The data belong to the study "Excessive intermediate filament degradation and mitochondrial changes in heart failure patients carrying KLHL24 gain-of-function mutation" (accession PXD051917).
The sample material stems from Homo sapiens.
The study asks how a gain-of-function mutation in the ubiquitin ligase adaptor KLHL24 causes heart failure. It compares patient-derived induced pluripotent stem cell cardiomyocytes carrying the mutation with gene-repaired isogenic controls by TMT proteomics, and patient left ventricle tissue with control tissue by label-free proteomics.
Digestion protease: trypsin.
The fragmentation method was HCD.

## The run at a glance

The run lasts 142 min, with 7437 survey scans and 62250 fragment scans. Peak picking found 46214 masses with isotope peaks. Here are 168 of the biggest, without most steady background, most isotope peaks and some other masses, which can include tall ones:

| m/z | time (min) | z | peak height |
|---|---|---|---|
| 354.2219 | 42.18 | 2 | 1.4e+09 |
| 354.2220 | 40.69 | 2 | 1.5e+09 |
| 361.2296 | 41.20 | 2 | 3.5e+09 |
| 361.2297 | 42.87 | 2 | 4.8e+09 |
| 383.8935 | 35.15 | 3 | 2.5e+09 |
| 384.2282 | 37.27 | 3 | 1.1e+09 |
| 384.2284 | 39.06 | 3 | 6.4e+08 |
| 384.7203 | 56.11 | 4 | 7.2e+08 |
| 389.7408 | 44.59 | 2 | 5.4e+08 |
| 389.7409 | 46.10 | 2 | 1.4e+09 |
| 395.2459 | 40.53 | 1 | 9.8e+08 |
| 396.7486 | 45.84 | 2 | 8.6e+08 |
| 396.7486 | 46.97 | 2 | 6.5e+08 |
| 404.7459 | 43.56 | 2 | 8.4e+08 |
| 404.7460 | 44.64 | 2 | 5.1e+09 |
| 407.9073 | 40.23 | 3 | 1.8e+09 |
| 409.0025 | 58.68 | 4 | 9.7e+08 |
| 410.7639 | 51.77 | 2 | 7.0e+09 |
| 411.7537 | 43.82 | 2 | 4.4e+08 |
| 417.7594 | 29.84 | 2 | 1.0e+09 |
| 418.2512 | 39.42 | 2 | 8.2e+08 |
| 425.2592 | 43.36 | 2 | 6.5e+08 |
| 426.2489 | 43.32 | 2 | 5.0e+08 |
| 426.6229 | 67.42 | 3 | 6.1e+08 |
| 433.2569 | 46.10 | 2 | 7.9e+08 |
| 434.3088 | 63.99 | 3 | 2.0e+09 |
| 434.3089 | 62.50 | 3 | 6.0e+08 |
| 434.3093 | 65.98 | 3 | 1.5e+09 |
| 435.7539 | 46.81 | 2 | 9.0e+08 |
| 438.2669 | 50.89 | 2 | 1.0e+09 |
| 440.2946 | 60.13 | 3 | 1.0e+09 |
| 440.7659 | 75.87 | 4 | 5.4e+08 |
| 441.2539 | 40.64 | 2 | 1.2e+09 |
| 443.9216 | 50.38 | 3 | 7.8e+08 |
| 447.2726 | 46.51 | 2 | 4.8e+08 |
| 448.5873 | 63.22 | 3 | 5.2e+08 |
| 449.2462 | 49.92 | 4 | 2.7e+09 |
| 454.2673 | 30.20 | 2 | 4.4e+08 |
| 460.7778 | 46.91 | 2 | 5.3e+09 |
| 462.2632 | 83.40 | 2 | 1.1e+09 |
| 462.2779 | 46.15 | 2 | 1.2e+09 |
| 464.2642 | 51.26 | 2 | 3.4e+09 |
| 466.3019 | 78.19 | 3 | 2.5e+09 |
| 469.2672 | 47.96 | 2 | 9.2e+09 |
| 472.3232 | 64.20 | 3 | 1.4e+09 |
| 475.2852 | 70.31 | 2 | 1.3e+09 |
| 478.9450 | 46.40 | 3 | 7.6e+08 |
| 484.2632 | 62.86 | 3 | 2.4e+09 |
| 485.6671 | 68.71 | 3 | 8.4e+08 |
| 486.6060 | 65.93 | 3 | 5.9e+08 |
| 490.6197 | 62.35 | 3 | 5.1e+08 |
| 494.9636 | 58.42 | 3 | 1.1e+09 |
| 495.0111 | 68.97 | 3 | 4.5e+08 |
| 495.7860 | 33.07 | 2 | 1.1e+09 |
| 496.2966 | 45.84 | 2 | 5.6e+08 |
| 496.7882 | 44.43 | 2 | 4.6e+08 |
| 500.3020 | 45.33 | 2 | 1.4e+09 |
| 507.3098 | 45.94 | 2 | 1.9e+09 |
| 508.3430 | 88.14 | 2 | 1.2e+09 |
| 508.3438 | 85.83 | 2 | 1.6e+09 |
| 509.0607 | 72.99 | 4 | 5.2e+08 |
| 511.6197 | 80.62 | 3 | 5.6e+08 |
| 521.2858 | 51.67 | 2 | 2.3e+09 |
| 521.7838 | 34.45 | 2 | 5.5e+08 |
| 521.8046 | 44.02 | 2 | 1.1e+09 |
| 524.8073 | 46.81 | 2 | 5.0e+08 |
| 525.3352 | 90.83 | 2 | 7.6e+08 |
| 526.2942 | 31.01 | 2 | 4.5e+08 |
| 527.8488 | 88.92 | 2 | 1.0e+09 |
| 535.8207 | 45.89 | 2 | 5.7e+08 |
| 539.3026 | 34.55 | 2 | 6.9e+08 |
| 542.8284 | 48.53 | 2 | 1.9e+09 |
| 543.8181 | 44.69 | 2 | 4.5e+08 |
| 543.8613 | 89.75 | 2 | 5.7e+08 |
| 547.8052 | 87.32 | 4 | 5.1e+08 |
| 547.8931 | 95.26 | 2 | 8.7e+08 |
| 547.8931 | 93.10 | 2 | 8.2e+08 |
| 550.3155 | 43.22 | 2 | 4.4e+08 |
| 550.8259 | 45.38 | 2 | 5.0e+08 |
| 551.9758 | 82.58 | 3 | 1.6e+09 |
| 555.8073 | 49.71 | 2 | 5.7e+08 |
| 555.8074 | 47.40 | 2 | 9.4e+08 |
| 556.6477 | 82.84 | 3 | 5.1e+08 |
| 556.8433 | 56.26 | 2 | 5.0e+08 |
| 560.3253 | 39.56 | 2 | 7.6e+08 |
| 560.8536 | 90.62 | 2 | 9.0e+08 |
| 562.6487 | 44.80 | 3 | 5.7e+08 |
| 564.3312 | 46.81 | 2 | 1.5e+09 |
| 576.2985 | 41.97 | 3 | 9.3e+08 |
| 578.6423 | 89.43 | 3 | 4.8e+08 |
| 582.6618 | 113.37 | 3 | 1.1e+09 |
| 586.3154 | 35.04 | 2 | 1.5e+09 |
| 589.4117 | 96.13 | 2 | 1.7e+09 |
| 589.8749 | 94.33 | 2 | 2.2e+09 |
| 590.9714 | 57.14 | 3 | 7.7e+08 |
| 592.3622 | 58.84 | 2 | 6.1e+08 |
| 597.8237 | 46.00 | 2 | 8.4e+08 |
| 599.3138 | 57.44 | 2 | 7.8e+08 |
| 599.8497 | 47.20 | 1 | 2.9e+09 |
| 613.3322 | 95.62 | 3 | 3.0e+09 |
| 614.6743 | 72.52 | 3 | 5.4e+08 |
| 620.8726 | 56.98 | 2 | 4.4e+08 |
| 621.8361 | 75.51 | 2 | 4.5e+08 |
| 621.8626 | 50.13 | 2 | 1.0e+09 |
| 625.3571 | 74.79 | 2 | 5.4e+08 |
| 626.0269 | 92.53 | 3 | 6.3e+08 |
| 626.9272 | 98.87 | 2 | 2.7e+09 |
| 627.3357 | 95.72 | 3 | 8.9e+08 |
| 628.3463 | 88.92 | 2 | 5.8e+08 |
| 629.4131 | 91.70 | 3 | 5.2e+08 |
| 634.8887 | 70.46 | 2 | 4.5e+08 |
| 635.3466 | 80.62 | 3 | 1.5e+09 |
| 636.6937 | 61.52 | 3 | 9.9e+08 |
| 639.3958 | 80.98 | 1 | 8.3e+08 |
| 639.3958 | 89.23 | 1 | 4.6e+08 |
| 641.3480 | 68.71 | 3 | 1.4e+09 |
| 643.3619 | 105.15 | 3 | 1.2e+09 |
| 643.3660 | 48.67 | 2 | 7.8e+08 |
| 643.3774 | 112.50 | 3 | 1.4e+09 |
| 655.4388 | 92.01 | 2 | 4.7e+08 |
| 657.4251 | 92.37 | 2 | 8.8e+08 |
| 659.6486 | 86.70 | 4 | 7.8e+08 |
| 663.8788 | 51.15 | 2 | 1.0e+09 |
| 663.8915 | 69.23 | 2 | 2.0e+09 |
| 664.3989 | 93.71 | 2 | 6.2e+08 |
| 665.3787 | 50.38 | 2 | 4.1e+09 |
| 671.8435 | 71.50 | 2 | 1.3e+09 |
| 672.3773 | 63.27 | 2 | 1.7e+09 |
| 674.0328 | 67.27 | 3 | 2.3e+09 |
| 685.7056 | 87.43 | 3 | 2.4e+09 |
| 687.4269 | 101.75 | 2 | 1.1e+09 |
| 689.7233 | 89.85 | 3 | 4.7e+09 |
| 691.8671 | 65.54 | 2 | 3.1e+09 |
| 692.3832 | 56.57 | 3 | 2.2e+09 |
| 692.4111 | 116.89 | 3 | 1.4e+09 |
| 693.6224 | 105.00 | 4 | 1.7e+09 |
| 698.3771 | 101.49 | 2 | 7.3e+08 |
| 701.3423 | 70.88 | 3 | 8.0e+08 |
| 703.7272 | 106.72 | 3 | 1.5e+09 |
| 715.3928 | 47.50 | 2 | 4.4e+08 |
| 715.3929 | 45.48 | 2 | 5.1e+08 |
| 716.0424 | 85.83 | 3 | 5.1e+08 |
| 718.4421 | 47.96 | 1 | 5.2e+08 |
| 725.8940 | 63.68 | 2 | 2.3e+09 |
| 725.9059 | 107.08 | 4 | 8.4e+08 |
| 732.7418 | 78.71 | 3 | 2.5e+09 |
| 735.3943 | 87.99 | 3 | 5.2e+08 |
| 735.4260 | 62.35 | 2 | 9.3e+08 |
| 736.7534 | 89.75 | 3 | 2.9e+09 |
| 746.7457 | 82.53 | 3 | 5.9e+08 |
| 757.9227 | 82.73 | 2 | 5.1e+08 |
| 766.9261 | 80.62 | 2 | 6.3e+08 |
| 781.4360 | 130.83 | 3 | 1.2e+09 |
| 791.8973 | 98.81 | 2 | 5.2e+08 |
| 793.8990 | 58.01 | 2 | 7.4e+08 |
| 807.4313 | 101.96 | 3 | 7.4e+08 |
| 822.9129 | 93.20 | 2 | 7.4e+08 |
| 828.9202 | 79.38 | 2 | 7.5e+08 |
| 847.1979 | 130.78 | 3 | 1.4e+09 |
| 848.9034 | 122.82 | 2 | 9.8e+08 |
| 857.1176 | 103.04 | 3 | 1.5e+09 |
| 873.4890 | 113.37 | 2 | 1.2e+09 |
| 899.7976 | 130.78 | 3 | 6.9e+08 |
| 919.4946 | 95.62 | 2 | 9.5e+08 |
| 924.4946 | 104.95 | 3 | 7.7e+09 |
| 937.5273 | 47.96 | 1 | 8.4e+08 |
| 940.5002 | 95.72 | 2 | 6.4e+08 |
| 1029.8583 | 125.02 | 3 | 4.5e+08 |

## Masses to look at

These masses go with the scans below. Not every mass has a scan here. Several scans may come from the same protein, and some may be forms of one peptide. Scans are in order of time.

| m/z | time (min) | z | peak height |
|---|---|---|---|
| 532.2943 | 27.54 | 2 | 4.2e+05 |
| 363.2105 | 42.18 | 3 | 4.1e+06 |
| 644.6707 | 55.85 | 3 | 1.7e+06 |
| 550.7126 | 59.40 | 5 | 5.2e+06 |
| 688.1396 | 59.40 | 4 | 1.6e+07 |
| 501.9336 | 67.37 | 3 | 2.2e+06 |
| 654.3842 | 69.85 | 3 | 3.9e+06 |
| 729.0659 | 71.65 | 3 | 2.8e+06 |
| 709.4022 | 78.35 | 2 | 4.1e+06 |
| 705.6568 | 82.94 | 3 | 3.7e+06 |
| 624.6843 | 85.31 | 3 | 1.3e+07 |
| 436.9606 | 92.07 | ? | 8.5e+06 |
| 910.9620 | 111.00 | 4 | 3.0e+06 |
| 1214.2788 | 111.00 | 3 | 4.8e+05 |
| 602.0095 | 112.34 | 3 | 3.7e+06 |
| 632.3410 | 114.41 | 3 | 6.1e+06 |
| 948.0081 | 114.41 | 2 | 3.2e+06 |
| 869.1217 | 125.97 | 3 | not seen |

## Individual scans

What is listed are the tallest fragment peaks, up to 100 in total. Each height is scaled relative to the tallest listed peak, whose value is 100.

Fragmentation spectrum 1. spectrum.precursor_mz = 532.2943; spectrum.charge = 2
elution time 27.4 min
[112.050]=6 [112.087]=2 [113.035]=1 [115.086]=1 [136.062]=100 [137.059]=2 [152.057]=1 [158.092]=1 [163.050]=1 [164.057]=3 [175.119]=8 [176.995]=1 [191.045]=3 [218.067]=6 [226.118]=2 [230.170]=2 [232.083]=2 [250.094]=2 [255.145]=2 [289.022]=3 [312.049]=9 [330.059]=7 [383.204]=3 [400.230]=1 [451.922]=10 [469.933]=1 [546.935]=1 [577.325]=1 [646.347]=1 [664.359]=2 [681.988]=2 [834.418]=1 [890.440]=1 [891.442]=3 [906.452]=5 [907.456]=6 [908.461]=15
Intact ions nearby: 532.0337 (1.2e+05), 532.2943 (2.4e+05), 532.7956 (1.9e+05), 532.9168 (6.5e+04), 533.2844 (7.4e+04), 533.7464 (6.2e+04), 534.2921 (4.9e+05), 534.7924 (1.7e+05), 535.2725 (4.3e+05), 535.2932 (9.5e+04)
Fragment assignments: no assignments
Top candidate: not identified

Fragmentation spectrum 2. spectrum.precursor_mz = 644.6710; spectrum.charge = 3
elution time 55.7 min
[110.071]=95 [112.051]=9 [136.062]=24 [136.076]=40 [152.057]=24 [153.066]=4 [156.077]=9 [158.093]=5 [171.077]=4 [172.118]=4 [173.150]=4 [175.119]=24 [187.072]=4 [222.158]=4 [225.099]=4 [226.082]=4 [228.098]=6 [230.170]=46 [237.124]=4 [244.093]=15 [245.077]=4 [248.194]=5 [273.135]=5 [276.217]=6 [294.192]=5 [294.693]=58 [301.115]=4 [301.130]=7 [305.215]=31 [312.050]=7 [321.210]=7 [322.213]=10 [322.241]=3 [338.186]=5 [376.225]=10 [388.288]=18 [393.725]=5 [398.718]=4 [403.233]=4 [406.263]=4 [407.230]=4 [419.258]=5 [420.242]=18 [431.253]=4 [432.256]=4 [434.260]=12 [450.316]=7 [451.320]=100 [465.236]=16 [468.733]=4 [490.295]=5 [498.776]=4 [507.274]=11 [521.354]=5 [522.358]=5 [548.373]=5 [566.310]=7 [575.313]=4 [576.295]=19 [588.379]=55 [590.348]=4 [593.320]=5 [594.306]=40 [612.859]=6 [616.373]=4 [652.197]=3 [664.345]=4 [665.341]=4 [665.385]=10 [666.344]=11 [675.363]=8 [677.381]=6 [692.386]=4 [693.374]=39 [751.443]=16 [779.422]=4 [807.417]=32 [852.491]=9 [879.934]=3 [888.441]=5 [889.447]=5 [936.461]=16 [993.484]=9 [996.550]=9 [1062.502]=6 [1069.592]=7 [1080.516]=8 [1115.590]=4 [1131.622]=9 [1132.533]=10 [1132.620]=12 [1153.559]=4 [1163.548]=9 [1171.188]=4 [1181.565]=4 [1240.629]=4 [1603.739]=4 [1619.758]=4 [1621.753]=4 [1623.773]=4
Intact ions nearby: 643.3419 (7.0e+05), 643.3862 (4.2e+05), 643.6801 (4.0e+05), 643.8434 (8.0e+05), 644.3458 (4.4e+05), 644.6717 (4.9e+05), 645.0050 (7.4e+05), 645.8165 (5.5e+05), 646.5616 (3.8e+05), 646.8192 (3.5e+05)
Fragment assignments: 451.320 is y1 +K(+304.21), 588.379 is y2 +H, 294.693 is y2++, 751.443 is y3 +Y, 376.225 is y3++, 852.491 is y4 +T, 996.550 is y6 +GS, 498.776 is y6++, 420.242 is b1 +(+304.21)-N(+0.98), 507.274 is b2 +S, 594.306 is b3 +S, 693.374 is b4 +V, 807.417 is b5 +N, 936.461 is b6 +E, 993.484 is b7 +G, 1080.516 is b8 +S, 1181.565 is b9 +T, 576.295 is b3-H2O, 675.363 is b4-H2O, 1062.502 is b8-H2O, 1163.548 is b9-H2O, 566.310 is a3, 665.385 is a4, 779.422 is a5, 1153.559 is a9, 187.072 is internal-EG, 226.082 is internal-NE-H2O, 244.093 is internal-NE, 273.135 is internal-YH-CO, 301.115 is internal-NEG, 301.130 is internal-YH, 110.071 is H immonium, 136.076 is Y immonium, 305.215 is whole tag
Top candidate: (+304.21)-N(+0.98)SSVNEGSTYHK(+304.21), probability 0.99
Protein: Protein phosphatase 1 regulatory subunit 12A (PPP1R12A, O14974)

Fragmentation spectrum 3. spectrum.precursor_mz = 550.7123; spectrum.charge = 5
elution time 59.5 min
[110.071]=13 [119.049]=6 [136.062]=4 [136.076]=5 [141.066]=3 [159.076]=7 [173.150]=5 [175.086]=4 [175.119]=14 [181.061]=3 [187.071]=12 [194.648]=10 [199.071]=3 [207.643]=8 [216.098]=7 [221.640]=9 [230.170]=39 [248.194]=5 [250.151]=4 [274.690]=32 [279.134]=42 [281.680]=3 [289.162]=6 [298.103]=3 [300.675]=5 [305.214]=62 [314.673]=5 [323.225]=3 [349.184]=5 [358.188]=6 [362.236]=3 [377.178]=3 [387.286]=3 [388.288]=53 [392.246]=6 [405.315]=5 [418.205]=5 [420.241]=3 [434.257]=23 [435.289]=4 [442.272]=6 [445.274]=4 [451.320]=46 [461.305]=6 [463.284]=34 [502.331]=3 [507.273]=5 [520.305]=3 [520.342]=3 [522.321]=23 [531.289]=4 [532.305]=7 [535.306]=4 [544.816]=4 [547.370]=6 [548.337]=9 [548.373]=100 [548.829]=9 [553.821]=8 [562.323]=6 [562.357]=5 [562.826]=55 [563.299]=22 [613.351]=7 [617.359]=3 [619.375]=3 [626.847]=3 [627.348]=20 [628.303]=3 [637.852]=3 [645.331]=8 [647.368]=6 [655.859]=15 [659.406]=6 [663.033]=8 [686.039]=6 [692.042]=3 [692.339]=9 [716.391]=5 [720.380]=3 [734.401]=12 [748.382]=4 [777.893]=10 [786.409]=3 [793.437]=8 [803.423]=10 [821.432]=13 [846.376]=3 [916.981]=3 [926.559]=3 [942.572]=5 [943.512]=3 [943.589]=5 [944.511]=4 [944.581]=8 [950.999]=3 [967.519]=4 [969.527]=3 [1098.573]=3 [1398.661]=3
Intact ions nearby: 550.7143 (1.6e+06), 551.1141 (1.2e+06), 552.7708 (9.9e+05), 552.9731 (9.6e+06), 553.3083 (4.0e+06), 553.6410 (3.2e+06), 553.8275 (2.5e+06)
Fragment assignments: 451.320 is y1 +K(+304.21), 548.373 is y2 +P, 274.690 is y2++, 434.257 is b1 +(+304.21)-E, 563.299 is b2 +E, 692.339 is b3 +E, 562.826 is b4++ +K(+304.21), 627.348 is b5++ +E, 655.859 is b6++ +G, 720.380 is b7++ +E, 777.893 is b8++ +D, 663.033 is b9+++ +K(+304.21), 692.042 is b10+++ +S, 659.406 is y3-NH3, 553.821 is b4-H2O++, 535.306 is a2, 619.375 is internal-K(+304.21)EG, 734.401 is internal-GEDK(+304.21), 305.214 is whole tag
Top candidate: (+304.21)-EEEK(+304.21)EGEDK(+304.21)SQPK(+304.21), probability 0.99
Protein: Protein phosphatase 1 regulatory subunit 12A (PPP1R12A, O14974)

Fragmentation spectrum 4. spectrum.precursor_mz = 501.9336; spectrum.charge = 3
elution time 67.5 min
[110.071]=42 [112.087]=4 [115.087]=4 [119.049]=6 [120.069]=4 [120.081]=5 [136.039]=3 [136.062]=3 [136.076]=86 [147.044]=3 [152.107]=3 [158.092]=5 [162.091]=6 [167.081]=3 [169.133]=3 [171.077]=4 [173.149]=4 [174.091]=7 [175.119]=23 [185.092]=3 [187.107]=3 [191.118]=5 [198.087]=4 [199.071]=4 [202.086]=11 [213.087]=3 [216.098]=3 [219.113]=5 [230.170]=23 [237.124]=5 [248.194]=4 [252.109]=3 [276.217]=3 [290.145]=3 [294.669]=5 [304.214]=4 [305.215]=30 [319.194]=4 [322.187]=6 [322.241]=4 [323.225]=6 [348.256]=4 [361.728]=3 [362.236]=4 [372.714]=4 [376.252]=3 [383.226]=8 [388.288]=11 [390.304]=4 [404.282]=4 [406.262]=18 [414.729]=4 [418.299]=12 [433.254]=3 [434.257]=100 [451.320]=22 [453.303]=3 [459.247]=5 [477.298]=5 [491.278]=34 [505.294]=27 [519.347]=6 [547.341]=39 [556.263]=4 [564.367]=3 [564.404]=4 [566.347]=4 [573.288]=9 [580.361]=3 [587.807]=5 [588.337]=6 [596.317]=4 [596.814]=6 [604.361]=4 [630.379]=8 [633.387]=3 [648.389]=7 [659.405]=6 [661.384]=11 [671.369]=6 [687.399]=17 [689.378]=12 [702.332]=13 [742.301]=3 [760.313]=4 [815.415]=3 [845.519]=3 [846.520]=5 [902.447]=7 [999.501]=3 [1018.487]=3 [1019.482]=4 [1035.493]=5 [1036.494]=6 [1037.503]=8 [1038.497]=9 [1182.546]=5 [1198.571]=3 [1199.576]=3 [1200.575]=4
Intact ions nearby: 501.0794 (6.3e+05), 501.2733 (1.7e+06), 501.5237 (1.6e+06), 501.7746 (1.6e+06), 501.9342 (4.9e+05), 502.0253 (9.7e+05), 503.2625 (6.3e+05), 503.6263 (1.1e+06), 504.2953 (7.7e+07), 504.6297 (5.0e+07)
Fragment assignments: 175.119 is y1 +R, 322.187 is y2 +F, 459.247 is y3 +H, 573.288 is y4 +N, 702.332 is y5 +E, 815.415 is y6 +I, 902.447 is y7 +S, 999.501 is y8 +P, 434.257 is b1 +(+304.21)-E, 505.294 is b2 +A, 689.378 is b4 +PS, 158.092 is y1-NH3, 556.263 is y4-NH3, 671.369 is b4-H2O, 406.262 is a1, 477.298 is a2, 661.384 is a4, 110.071 is H immonium, 112.087 is R-NH3 immonium, 120.081 is F immonium, 305.215 is whole tag
Top candidate: (+304.21)-EAPSIENHFR, probability 0.99
Protein: Mitochondrial protein C2orf69 (C2orf69, Q8N8R5)

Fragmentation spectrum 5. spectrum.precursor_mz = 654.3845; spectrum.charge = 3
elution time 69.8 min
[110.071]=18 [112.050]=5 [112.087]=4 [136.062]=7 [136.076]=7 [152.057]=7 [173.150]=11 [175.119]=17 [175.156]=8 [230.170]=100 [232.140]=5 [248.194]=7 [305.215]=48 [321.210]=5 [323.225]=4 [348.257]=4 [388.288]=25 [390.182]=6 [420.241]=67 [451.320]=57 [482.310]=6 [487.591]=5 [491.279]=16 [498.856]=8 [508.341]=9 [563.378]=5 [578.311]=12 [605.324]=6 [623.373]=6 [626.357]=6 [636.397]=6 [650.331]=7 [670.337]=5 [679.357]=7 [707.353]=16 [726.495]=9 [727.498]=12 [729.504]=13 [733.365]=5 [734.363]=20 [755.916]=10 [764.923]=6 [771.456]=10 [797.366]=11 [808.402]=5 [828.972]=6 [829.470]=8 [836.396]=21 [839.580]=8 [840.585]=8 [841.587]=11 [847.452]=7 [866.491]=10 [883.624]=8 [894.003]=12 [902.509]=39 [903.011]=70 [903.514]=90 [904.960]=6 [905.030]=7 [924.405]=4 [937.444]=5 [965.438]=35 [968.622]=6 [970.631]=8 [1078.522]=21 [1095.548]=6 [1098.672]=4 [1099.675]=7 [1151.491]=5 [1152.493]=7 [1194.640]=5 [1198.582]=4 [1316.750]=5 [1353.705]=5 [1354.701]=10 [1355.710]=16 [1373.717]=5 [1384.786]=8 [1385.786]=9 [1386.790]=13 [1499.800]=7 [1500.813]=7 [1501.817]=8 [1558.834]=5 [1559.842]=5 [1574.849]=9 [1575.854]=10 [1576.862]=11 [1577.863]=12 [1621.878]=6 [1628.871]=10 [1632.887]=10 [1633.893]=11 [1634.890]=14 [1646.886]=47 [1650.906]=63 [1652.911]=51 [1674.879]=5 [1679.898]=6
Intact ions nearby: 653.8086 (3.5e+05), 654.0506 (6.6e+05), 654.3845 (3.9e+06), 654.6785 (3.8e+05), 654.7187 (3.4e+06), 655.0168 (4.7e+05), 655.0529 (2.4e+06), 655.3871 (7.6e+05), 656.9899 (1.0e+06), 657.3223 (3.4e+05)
Fragment assignments: 451.320 is y1 +K(+304.21), 883.624 is y2 +K(+304.21), 498.856 is y3++ +L, 563.378 is y4++ +E, 771.456 is y8++, 420.241 is b1 +(+304.21)-D, 491.279 is b2 +A, 578.311 is b3 +S, 707.353 is b4 +E, 836.396 is b5 +E, 965.438 is b6 +E, 1078.522 is b7 +L, 755.916 is b8++ +K(+304.21), 679.357 is a4, 808.402 is a5, 937.444 is a6, 305.215 is whole tag
Top candidate: (+304.21)-DASEEELK(+304.21)K(+304.21), probability 0.99
Protein: DnaJ homolog subfamily C member 21 (DNAJC21, Q5F1R6)

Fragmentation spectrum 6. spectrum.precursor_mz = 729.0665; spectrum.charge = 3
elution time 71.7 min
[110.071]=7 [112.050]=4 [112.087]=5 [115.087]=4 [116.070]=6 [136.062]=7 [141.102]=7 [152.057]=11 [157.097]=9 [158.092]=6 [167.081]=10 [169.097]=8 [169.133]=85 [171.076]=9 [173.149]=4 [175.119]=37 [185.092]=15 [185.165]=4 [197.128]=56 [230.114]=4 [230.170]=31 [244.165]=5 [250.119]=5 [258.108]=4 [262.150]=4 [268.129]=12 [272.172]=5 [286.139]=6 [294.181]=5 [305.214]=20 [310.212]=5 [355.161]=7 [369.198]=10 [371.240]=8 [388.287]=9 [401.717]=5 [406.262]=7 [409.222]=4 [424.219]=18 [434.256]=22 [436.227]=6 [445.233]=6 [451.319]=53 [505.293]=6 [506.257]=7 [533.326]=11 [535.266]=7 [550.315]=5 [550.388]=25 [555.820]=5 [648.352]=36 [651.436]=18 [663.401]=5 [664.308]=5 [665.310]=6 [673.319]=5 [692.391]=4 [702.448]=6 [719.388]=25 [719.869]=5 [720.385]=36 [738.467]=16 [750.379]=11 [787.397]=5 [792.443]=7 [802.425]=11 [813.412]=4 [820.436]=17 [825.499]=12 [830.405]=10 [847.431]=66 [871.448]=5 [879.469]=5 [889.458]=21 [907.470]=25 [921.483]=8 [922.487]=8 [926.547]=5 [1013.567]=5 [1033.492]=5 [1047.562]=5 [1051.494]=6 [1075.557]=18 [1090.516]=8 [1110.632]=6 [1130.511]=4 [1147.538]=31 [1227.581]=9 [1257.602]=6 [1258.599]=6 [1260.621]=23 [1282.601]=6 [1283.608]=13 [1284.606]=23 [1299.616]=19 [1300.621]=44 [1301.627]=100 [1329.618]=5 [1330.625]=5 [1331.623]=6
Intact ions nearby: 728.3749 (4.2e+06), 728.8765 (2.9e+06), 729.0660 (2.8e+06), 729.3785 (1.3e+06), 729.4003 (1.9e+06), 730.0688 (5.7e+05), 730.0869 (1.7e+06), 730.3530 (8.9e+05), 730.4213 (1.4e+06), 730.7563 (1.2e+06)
Fragment assignments: 451.319 is y1 +K(+304.21), 550.388 is y2 +V, 651.436 is y3 +T, 738.467 is y4 +S, 825.499 is y5 +S, 926.547 is y6 +T, 1110.632 is y8 +PS, 555.820 is y8++, 434.256 is b1 +(+304.21)-E, 533.326 is b2 +V, 648.352 is b3 +D, 719.388 is b4 +A, 820.436 is b5 +T, 907.470 is b6 +S, 1075.557 is b8 +PA, 802.425 is b5-H2O, 889.458 is b6-H2O, 406.262 is a1, 879.469 is a6, 1047.562 is a8, 286.139 is internal-VDA, 305.214 is whole tag
Top candidate: (+304.21)-EVDATSPAPSTSSTVK(+304.21), probability 0.99
Protein: Gamma-interferon-inducible protein 16 (IFI16, Q16666)
Apparently also in the isolation window: (+304.21)-TGSLEEMTQR, 2+, precursor 728.38. Ions: 175.119 is y1, 535.266 is y4, 550.315 is b3, 663.401 is b4, 664.308 is y5, 792.443 is b5, 921.483 is b6

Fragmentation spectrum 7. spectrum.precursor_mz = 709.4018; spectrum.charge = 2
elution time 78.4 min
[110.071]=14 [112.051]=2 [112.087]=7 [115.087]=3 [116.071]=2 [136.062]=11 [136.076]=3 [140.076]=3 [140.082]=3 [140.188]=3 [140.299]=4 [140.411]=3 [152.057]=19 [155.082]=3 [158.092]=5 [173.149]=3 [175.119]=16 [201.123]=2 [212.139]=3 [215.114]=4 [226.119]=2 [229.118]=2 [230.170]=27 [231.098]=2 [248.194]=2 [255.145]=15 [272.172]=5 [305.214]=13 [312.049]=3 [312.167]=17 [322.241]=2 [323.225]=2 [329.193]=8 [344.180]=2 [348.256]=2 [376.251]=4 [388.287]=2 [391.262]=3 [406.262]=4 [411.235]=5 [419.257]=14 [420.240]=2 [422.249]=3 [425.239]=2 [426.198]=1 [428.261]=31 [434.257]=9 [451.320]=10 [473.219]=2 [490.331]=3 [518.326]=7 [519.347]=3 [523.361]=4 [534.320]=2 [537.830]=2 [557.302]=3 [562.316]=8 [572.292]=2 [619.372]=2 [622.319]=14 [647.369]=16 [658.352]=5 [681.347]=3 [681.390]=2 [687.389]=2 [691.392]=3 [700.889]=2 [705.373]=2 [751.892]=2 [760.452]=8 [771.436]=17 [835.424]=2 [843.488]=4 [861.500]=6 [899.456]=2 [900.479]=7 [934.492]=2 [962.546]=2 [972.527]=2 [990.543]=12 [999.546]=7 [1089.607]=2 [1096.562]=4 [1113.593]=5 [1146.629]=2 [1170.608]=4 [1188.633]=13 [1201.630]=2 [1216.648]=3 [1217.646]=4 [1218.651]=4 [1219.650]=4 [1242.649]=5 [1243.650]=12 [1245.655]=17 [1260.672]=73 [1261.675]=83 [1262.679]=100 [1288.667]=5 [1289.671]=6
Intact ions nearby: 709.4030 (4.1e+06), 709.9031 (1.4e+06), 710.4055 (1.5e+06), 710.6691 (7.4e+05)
Fragment assignments: 175.119 is y1 +R, 272.172 is y2 +P, 329.193 is y3 +G, 428.261 is y4 +V, 557.302 is y5 +E, 658.352 is y6 +T, 771.436 is y7 +L, 900.479 is y8 +E, 999.546 is y9 +V, 419.257 is b1 +(+304.21)-N, 518.326 is b2 +V, 647.369 is b3 +E, 760.452 is b4 +L, 861.500 is b5 +T, 990.543 is b6 +E, 1089.607 is b7 +V, 1146.629 is b8 +G, 158.092 is y1-NH3, 255.145 is y2-NH3, 312.167 is y3-NH3, 411.235 is y4-NH3, 843.488 is b5-H2O, 972.527 is b6-H2O, 391.262 is a1, 490.331 is a2, 619.372 is a3, 962.546 is a6, 700.889 is p-NH3++, 344.180 is internal-ELT, 112.087 is R-NH3 immonium, 305.214 is whole tag
Top candidate: (+304.21)-NVELTEVGPR, probability 0.99
Protein: U3 small nucleolar ribonucleoprotein protein IMP4 (IMP4, Q96G21)

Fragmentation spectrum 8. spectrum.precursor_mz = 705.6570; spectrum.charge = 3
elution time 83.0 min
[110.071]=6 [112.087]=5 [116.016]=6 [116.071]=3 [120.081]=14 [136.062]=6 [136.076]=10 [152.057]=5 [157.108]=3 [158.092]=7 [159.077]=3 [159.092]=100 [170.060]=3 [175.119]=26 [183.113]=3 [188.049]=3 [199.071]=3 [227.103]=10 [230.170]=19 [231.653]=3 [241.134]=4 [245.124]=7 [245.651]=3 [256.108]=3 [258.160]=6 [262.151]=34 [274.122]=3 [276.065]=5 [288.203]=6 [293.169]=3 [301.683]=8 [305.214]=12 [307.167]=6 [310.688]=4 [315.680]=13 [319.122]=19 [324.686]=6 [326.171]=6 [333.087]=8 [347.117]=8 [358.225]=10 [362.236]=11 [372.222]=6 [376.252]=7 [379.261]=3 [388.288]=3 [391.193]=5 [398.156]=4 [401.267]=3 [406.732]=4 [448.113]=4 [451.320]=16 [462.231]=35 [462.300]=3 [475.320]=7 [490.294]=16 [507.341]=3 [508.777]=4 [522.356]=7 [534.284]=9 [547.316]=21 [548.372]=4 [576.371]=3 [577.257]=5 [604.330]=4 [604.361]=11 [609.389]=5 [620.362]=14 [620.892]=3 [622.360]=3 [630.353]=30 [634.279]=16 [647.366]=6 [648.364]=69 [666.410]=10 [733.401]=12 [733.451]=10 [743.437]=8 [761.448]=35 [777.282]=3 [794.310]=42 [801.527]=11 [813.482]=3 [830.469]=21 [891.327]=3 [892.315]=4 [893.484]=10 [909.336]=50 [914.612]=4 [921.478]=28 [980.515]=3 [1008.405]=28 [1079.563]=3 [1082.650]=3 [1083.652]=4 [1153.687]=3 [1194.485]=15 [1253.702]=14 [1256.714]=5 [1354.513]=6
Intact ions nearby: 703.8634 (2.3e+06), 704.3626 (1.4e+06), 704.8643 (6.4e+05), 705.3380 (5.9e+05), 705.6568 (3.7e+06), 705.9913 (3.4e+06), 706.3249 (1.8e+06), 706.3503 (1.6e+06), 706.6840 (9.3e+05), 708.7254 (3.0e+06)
Fragment assignments: 175.119 is y1 +R, 262.151 is y2 +S, 391.193 is y3 +E, 462.231 is y4 +A, 577.257 is y5 +D, 634.279 is y6 +G, 794.310 is y7 +C(+57.02), 909.336 is y8 +D, 1008.405 is y9 +V, 1194.485 is y10 +W, 1354.513 is y11 +C(+57.02), 362.236 is b1 +(+304.21)-G, 490.294 is b2 +Q, 547.316 is b3 +G, 648.364 is b4 +T, 761.448 is b5 +I, 921.478 is b6 +C(+57.02), 157.108 is y1-H2O, 158.092 is y1-NH3, 245.124 is y2-NH3, 777.282 is y7-NH3, 891.327 is y8-H2O, 892.315 is y8-NH3, 630.353 is b4-H2O, 743.437 is b5-H2O, 462.300 is a2, 733.451 is a5, 893.484 is a6, 159.077 is internal-GT, 274.122 is internal-IC(+57.02), 276.065 is internal-DC(+57.02), 319.122 is internal-C(+57.02)W-CO, 333.087 is internal-DC(+57.02)G, 347.117 is internal-C(+57.02)W, 448.113 is internal-DC(+57.02)GD, 112.087 is R-NH3 immonium, 159.092 is W immonium, 305.214 is whole tag
Top candidate: (+304.21)-GQGTIC(+57.02)WVDC(+57.02)GDAESR, probability 0.99
Protein: Protein disulfide-isomerase A5 (PDIA5, Q14554)

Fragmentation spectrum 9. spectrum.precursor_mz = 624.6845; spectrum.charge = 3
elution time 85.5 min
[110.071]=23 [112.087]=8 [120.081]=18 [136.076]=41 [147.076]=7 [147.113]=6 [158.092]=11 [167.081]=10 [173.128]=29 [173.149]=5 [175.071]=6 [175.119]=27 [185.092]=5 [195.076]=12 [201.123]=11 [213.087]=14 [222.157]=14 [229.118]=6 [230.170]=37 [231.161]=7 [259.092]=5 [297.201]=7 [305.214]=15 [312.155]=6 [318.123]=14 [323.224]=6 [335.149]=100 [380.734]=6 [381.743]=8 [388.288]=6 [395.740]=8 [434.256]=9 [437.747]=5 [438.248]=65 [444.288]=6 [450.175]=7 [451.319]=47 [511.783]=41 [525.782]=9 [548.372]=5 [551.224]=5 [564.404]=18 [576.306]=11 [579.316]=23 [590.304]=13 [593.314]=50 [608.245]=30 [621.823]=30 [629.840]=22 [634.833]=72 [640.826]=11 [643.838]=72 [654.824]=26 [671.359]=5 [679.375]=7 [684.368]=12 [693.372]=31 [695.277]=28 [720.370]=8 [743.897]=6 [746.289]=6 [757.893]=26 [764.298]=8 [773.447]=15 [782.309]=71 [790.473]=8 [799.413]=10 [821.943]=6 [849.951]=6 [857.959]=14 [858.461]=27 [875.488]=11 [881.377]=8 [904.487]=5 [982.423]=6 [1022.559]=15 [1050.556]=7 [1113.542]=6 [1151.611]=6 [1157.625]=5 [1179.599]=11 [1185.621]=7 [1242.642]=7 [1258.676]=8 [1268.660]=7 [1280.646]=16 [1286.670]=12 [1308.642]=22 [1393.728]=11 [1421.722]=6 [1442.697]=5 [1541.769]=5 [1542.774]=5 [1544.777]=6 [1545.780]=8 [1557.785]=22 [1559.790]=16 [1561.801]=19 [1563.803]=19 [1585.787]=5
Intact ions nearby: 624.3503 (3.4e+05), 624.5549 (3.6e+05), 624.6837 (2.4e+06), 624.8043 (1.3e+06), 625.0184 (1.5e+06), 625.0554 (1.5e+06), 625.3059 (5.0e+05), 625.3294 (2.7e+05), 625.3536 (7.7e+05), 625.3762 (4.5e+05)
Fragment assignments: 451.319 is y1 +K(+304.21), 564.404 is y2 +L, 231.161 is b1++ +(+304.21)-R, 790.473 is b4 +ISE, 395.740 is b4++, 1050.556 is b6 +ME, 525.782 is b6++, 1179.599 is b7 +E, 590.304 is b7++, 1308.642 is b8 +E, 654.824 is b8++, 1421.722 is b9 +L, 1280.646 is y8-H2O, 640.826 is y8-H2O++, 1393.728 is y9-H2O, 773.447 is b4-NH3, 904.487 is b5-NH3, 1151.611 is a7, 112.087 is R-NH3 immonium, 305.214 is whole tag
Top candidate: (+304.21)-RISEMEEELK(+304.21), probability 0.90
Protein: Protein phosphatase 1 regulatory subunit 12A (PPP1R12A, O14974)
Apparently also in the isolation window: (+304.21)-ARVEDFYTVETVSSGTDC(+57.02)R, 4+, precursor 624.80. Ions: 175.119 is y1, 335.149 is y2, 450.175 is y3, 551.224 is y4, 608.245 is y5, 695.277 is y6, 782.309 is y7, 875.488 is b5, 881.377 is y8, 982.423 is y9, 1022.559 is b6, 1185.621 is b7, 1286.670 is b8

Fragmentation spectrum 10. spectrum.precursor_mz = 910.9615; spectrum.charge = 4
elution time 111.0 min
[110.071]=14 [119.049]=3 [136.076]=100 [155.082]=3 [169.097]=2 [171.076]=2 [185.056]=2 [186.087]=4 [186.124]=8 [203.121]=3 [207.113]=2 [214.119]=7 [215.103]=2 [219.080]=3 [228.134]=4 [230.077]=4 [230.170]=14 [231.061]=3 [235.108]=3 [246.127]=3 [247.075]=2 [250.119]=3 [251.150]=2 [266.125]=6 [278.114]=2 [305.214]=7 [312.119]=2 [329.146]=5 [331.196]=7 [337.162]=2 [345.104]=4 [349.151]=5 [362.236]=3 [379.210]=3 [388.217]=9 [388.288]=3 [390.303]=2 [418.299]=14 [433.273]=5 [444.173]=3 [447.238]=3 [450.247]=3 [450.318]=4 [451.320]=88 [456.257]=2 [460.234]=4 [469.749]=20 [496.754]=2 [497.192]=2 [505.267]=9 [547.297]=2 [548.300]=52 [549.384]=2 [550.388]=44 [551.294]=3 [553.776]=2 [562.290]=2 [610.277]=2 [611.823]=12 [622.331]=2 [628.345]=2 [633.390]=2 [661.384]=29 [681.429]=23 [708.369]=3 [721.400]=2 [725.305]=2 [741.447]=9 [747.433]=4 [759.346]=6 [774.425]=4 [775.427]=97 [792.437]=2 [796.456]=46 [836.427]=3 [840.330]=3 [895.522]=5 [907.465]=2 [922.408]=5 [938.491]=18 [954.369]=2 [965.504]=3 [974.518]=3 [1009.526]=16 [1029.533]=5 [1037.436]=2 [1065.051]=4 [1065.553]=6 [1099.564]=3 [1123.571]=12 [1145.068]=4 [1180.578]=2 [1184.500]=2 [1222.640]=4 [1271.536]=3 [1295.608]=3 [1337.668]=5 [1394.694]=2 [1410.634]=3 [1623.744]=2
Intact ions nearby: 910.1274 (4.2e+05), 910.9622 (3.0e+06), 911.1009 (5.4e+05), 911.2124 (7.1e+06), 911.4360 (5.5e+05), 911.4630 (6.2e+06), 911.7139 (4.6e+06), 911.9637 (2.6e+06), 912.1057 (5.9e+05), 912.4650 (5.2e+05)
Fragment assignments: 451.320 is y1 +K(+304.21), 550.388 is y2 +V, 681.429 is y3 +M, 796.456 is y4 +D, 895.522 is y5 +V, 362.236 is b1 +(+304.21)-G, 433.273 is b2 +A, 548.300 is b3 +D, 661.384 is b4 +I, 775.427 is b5 +N, 938.491 is b6 +Y, 1009.526 is b7 +A, 1123.571 is b8 +N, 1222.640 is b9 +V, 1337.668 is b10 +D, 1394.694 is b11 +G, 965.504 is b16++, 1029.533 is b17++ +Q, 1065.051 is b18++ +A, 1145.068 is b19++ +C(+57.02), 633.390 is a4, 747.433 is a5, 186.087 is internal-AN, 186.124 is internal-NV-CO, 207.113 is internal-YA-CO, 214.119 is internal-NV, 215.103 is internal-VD, 219.080 is internal-DM-CO, 228.134 is internal-IN, 230.077 is internal-DN, 231.061 is internal-DD, 235.108 is internal-YA, 247.075 is internal-DM, 250.119 is internal-NY-CO, 251.150 is internal-LH, 266.125 is internal-HQ, 278.114 is internal-NY, 329.146 is internal-NVD, 337.162 is internal-HQA, 345.104 is internal-DDN, 349.151 is internal-NYA, 379.210 is internal-LHQ, 444.173 is internal-DDNV, 450.247 is internal-ALHQ, 497.192 is internal-HQAC(+57.02), 110.071 is H immonium, 136.076 is Y immonium, 305.214 is whole tag, 1065.553 is b18++ iso1
Top candidate: (+304.21)-GADINYANVDGLTALHQAC(+57.02)IDDNVDMVK(+304.21), probability 0.99
Protein: Protein phosphatase 1 regulatory subunit 12A (PPP1R12A, O14974)

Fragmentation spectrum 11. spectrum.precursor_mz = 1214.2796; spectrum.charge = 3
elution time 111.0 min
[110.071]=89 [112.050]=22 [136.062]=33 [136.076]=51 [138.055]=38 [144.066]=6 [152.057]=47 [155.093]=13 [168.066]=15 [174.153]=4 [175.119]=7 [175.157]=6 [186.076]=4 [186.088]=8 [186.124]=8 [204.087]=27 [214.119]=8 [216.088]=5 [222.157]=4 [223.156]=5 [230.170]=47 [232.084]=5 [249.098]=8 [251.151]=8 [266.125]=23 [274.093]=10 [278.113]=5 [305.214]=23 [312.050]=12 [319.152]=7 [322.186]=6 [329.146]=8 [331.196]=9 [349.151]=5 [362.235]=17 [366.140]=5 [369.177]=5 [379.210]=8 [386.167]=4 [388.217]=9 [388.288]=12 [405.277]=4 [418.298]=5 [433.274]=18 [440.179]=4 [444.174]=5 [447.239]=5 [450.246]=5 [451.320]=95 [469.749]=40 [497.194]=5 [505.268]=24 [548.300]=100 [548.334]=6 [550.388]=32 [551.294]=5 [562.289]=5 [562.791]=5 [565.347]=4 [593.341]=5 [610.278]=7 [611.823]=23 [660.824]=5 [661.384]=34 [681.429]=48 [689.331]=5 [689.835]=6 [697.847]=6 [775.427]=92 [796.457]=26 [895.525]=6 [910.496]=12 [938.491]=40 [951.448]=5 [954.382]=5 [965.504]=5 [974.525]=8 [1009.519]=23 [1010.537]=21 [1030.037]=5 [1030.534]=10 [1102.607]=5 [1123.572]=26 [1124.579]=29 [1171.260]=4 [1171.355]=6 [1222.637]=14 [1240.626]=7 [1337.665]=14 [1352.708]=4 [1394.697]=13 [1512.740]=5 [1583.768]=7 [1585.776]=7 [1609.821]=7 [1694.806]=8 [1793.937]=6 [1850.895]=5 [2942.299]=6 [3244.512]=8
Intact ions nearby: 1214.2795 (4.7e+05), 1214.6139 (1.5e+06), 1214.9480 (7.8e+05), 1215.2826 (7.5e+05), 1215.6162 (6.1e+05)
The same neutral mass as scan 10, in a different charge state and at about the same time. Shared peaks include scan 10's b10, b11, b16++, y1, y2, y3, y4 and y5.
Fragment assignments: 451.320 is y1 +K(+304.21), 550.388 is y2 +V, 681.429 is y3 +M, 796.457 is y4 +D, 895.525 is y5 +V, 1352.708 is y9, 1512.740 is y10 +C(+57.02), 1583.768 is y11 +A, 362.235 is b1 +(+304.21)-G, 433.274 is b2 +A, 548.300 is b3 +D, 661.384 is b4 +I, 775.427 is b5 +N, 938.491 is b6 +Y, 1009.519 is b7 +A, 1123.572 is b8 +N, 1222.637 is b9 +V, 1337.665 is b10 +D, 1394.697 is b11 +G, 965.504 is b16++, 1694.806 is y12-NH3, 405.277 is a2, 910.496 is a6, 186.088 is internal-AN, 186.124 is internal-NV-CO, 214.119 is internal-NV, 223.156 is internal-LH-CO, 251.151 is internal-LH, 266.125 is internal-HQ, 278.113 is internal-NY, 322.186 is internal-ALH, 329.146 is internal-NVD, 349.151 is internal-NYA, 379.210 is internal-LHQ, 386.167 is internal-NVDG, 444.174 is internal-DDNV, 450.246 is internal-ALHQ, 497.194 is internal-HQAC(+57.02), 110.071 is H immonium, 136.076 is Y immonium, 305.214 is whole tag, 1124.579 is b8 iso1
Top candidate: (+304.21)-GADINYANVDGLTALHQAC(+57.02)IDDNVDMVK(+304.21), probability 0.99
Protein: Protein phosphatase 1 regulatory subunit 12A (PPP1R12A, O14974)

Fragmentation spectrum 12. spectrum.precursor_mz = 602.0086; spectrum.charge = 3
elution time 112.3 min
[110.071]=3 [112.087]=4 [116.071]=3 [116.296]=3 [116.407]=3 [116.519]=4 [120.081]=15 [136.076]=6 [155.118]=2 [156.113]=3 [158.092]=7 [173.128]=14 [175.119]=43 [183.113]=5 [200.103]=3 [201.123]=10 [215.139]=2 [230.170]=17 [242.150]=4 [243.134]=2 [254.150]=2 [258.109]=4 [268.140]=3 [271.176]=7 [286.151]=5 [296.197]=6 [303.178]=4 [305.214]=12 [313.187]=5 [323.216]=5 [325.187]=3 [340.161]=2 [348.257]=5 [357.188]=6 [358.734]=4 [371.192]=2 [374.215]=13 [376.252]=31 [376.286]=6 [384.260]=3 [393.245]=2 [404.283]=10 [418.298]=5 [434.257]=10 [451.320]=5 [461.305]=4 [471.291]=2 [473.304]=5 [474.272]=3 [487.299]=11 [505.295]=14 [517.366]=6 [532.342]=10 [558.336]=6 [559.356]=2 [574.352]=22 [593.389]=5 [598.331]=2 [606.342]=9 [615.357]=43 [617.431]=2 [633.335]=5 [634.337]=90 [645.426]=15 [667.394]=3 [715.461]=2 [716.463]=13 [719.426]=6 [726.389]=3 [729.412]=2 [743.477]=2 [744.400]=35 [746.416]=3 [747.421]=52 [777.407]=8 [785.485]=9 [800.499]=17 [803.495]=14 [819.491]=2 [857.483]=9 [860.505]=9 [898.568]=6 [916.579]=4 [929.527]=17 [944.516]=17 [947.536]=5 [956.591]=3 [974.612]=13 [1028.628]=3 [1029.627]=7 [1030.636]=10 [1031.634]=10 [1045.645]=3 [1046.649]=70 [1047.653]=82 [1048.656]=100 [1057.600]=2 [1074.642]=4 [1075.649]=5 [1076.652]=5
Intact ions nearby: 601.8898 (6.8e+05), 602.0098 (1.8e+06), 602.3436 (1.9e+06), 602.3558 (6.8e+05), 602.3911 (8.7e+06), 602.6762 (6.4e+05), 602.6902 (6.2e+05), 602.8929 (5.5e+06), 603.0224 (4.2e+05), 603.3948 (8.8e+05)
Fragment assignments: 175.119 is y1 +R, 303.178 is y2 +Q, 374.215 is y3 +A, 487.299 is y4 +I, 558.336 is y5 +A, 615.357 is y6 +G, 744.400 is y7 +E, 857.483 is y8 +L, 944.516 is y9 +S, 1057.600 is y10 +L, 434.257 is b1 +(+304.21)-E, 505.295 is b2 +A, 634.337 is b3 +E, 747.421 is b4 +I, 860.505 is b5 +L, 947.536 is b6 +S, 158.092 is y1-NH3, 286.151 is y2-NH3, 357.188 is y3-NH3, 598.331 is y6-NH3, 726.389 is y7-H2O, 729.412 is b4-H2O, 929.527 is b6-H2O, 606.342 is a3, 719.426 is a4, 242.150 is internal-GAI, 258.109 is internal-EGA, 313.187 is internal-IAQ, 371.192 is internal-LEGA, 112.087 is R-NH3 immonium, 305.214 is whole tag
Top candidate: (+304.21)-EAEILSLEGAIAQR, probability 0.99
Protein: E3 ubiquitin-protein ligase TRIM56 (TRIM56, Q9BRZ2)

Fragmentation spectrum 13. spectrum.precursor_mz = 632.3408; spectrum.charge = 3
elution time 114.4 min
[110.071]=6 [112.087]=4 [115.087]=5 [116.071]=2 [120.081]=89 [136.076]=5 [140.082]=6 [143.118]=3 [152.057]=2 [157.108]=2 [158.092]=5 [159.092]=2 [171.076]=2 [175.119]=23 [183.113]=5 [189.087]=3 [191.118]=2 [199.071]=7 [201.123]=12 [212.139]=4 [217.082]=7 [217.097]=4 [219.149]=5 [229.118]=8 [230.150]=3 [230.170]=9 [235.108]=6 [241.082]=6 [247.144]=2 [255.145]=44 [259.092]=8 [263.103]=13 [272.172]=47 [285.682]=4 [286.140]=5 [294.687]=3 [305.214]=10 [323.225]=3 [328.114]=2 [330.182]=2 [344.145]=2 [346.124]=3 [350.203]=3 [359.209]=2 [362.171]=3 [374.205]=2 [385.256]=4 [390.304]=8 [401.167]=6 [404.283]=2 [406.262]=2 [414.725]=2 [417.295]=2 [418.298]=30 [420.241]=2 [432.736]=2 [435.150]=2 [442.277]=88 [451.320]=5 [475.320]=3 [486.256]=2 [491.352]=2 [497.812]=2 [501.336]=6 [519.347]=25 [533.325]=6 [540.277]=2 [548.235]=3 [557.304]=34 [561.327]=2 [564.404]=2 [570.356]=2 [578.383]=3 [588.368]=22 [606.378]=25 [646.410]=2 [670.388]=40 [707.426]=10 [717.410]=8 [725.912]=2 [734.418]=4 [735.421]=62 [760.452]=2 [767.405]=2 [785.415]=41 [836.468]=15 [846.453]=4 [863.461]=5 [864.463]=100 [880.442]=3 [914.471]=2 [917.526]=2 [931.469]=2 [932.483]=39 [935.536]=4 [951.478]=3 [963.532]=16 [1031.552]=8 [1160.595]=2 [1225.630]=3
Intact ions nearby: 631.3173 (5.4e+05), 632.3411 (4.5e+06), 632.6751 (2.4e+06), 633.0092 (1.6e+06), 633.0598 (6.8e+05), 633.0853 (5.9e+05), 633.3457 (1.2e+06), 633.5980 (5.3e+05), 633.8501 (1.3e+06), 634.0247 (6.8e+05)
Fragment assignments: 175.119 is y1 +R, 272.172 is y2 +P, 385.256 is y3 +I, 442.277 is y4 +G, 557.304 is y5 +D, 670.388 is y6 +L, 785.415 is y7 +D, 932.483 is y8 +F, 1031.552 is y9 +V, 1160.595 is y10 +E, 418.298 is b1 +(+304.21)-L, 519.347 is b2 +T, 606.378 is b3 +S, 735.421 is b4 +E, 864.463 is b5 +E, 963.532 is b6 +V, 1225.630 is b8 +FD, 157.108 is y1-H2O, 158.092 is y1-NH3, 255.145 is y2-NH3, 540.277 is y5-NH3, 767.405 is y7-H2O, 914.471 is y8-H2O, 501.336 is b2-H2O, 588.368 is b3-H2O, 717.410 is b4-H2O, 846.453 is b5-H2O, 390.304 is a1, 491.352 is a2, 578.383 is a3, 707.426 is a4, 836.468 is a5, 935.536 is a6, 171.076 is internal-TS-H2O, 189.087 is internal-TS, 199.071 is internal-SE-H2O, 201.123 is internal-EV-CO, 217.082 is internal-SE, 219.149 is internal-VF-CO, 229.118 is internal-EV, 235.108 is internal-FD-CO, 241.082 is internal-EE-H2O, 247.144 is internal-VF, 259.092 is internal-EE, 263.103 is internal-FD, 286.140 is internal-LDG, 328.114 is internal-SEE-H2O, 344.145 is internal-DLD, 346.124 is internal-SEE, 362.171 is internal-VFD, 401.167 is internal-DLDG, 112.087 is R-NH3 immonium, 120.081 is F immonium, 305.214 is whole tag
Top candidate: (+304.21)-LTSEEVFDLDGIPR, probability 0.99
Protein: Serine/threonine-protein phosphatase 2B catalytic subunit beta isoform (PPP3CB, P16298)

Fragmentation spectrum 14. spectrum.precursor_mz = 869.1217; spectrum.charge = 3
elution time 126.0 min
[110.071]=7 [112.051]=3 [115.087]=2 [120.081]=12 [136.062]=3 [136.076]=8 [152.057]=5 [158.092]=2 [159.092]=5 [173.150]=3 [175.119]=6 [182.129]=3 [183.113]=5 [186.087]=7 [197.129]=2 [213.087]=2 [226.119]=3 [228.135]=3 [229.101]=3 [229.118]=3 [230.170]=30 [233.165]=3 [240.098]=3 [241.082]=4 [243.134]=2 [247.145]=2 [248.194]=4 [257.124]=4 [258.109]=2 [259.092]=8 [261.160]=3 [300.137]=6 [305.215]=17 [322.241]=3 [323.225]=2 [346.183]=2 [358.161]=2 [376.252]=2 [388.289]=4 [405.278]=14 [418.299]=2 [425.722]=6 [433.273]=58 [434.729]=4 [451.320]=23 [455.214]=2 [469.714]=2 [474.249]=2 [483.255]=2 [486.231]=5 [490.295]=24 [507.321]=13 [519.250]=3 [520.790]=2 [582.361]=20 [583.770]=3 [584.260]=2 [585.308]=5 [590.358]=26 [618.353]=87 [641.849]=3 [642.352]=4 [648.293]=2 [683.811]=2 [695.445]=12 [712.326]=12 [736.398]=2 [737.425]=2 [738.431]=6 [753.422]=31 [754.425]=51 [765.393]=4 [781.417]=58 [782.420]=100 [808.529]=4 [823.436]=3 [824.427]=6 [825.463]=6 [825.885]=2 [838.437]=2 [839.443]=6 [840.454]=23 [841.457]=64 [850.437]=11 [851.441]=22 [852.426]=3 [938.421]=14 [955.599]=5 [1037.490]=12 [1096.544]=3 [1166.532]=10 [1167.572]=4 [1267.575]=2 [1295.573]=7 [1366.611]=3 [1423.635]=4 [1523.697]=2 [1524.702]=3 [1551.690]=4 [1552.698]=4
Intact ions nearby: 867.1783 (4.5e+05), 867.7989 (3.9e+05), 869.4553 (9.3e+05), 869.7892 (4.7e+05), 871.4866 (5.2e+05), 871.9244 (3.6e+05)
Fragment assignments: 451.320 is y1 +K(+304.21), 582.361 is y2 +M, 695.445 is y3 +L, 808.529 is y4 +L, 955.599 is y5 +F, 486.231 is b4, 712.326 is b6 +PE, 938.421 is b8 +PE, 469.714 is b8++, 1037.490 is b9 +V, 519.250 is b9++, 1166.532 is b10 +E, 583.770 is b10++, 1295.573 is b11 +E, 648.293 is b11++, 1366.611 is b12 +A, 683.811 is b12++, 1423.635 is b13 +G, 1551.690 is b14 +Q, 825.885 is b15++ +V, 825.463 is y12-H2O++, 1267.575 is a11, 1523.697 is a14, 120.081 is F immonium, 305.215 is whole tag, 1524.702 is a14 iso1, 1552.698 is b14 iso1
Top candidate: (+42.01)-ASERPEPEVEEAGQVFLLMK(+304.21), probability 0.99
Protein: KICSTOR complex protein SZT2 (SZT2, Q5T011)

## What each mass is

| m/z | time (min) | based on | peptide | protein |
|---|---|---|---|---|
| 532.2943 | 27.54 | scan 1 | unknown | - |
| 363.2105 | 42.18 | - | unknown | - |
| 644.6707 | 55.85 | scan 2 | (+304.21)-N(+0.98)SSVNEGSTYHK(+304.21) | PPP1R12A |
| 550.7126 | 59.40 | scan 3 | (+304.21)-EEEK(+304.21)EGEDK(+304.21)SQPK(+304.21) | PPP1R12A |
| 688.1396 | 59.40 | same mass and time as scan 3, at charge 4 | (+304.21)-EEEK(+304.21)EGEDK(+304.21)SQPK(+304.21) | PPP1R12A |
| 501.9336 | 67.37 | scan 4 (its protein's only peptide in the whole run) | (+304.21)-EAPSIENHFR | C2orf69 (rests on one peptide) |
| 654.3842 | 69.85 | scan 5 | (+304.21)-DASEEELK(+304.21)K(+304.21) | DNAJC21 |
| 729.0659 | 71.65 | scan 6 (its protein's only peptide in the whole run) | (+304.21)-EVDATSPAPSTSSTVK(+304.21) | IFI16 (rests on one peptide) |
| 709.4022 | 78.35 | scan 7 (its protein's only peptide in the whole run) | (+304.21)-NVELTEVGPR | IMP4 (rests on one peptide) |
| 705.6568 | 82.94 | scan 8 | (+304.21)-GQGTIC(+57.02)WVDC(+57.02)GDAESR | PDIA5 |
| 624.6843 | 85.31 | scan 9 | (+304.21)-RISEMEEELK(+304.21) | PPP1R12A |
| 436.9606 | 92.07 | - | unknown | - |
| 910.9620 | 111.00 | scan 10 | (+304.21)-GADINYANVDGLTALHQAC(+57.02)IDDNVDMVK(+304.21) | PPP1R12A |
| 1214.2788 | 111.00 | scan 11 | (+304.21)-GADINYANVDGLTALHQAC(+57.02)IDDNVDMVK(+304.21) | PPP1R12A |
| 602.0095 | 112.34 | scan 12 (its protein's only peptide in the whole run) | (+304.21)-EAEILSLEGAIAQR | TRIM56 (rests on one peptide) |
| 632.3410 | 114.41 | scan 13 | (+304.21)-LTSEEVFDLDGIPR | PPP3CB |
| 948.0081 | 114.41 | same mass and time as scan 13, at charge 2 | (+304.21)-LTSEEVFDLDGIPR | PPP3CB |
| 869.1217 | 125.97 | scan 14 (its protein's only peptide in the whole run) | (+42.01)-ASERPEPEVEEAGQVFLLMK(+304.21) | SZT2 (rests on one peptide) |

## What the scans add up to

- Scans 2, 3, 9, 10 and 11: 4 peptides of Protein phosphatase 1 regulatory subunit 12A (PPP1R12A, O14974). These scans cover residues 63-90, 540-551, 826-838 and 993-1002 of its 1030 residues.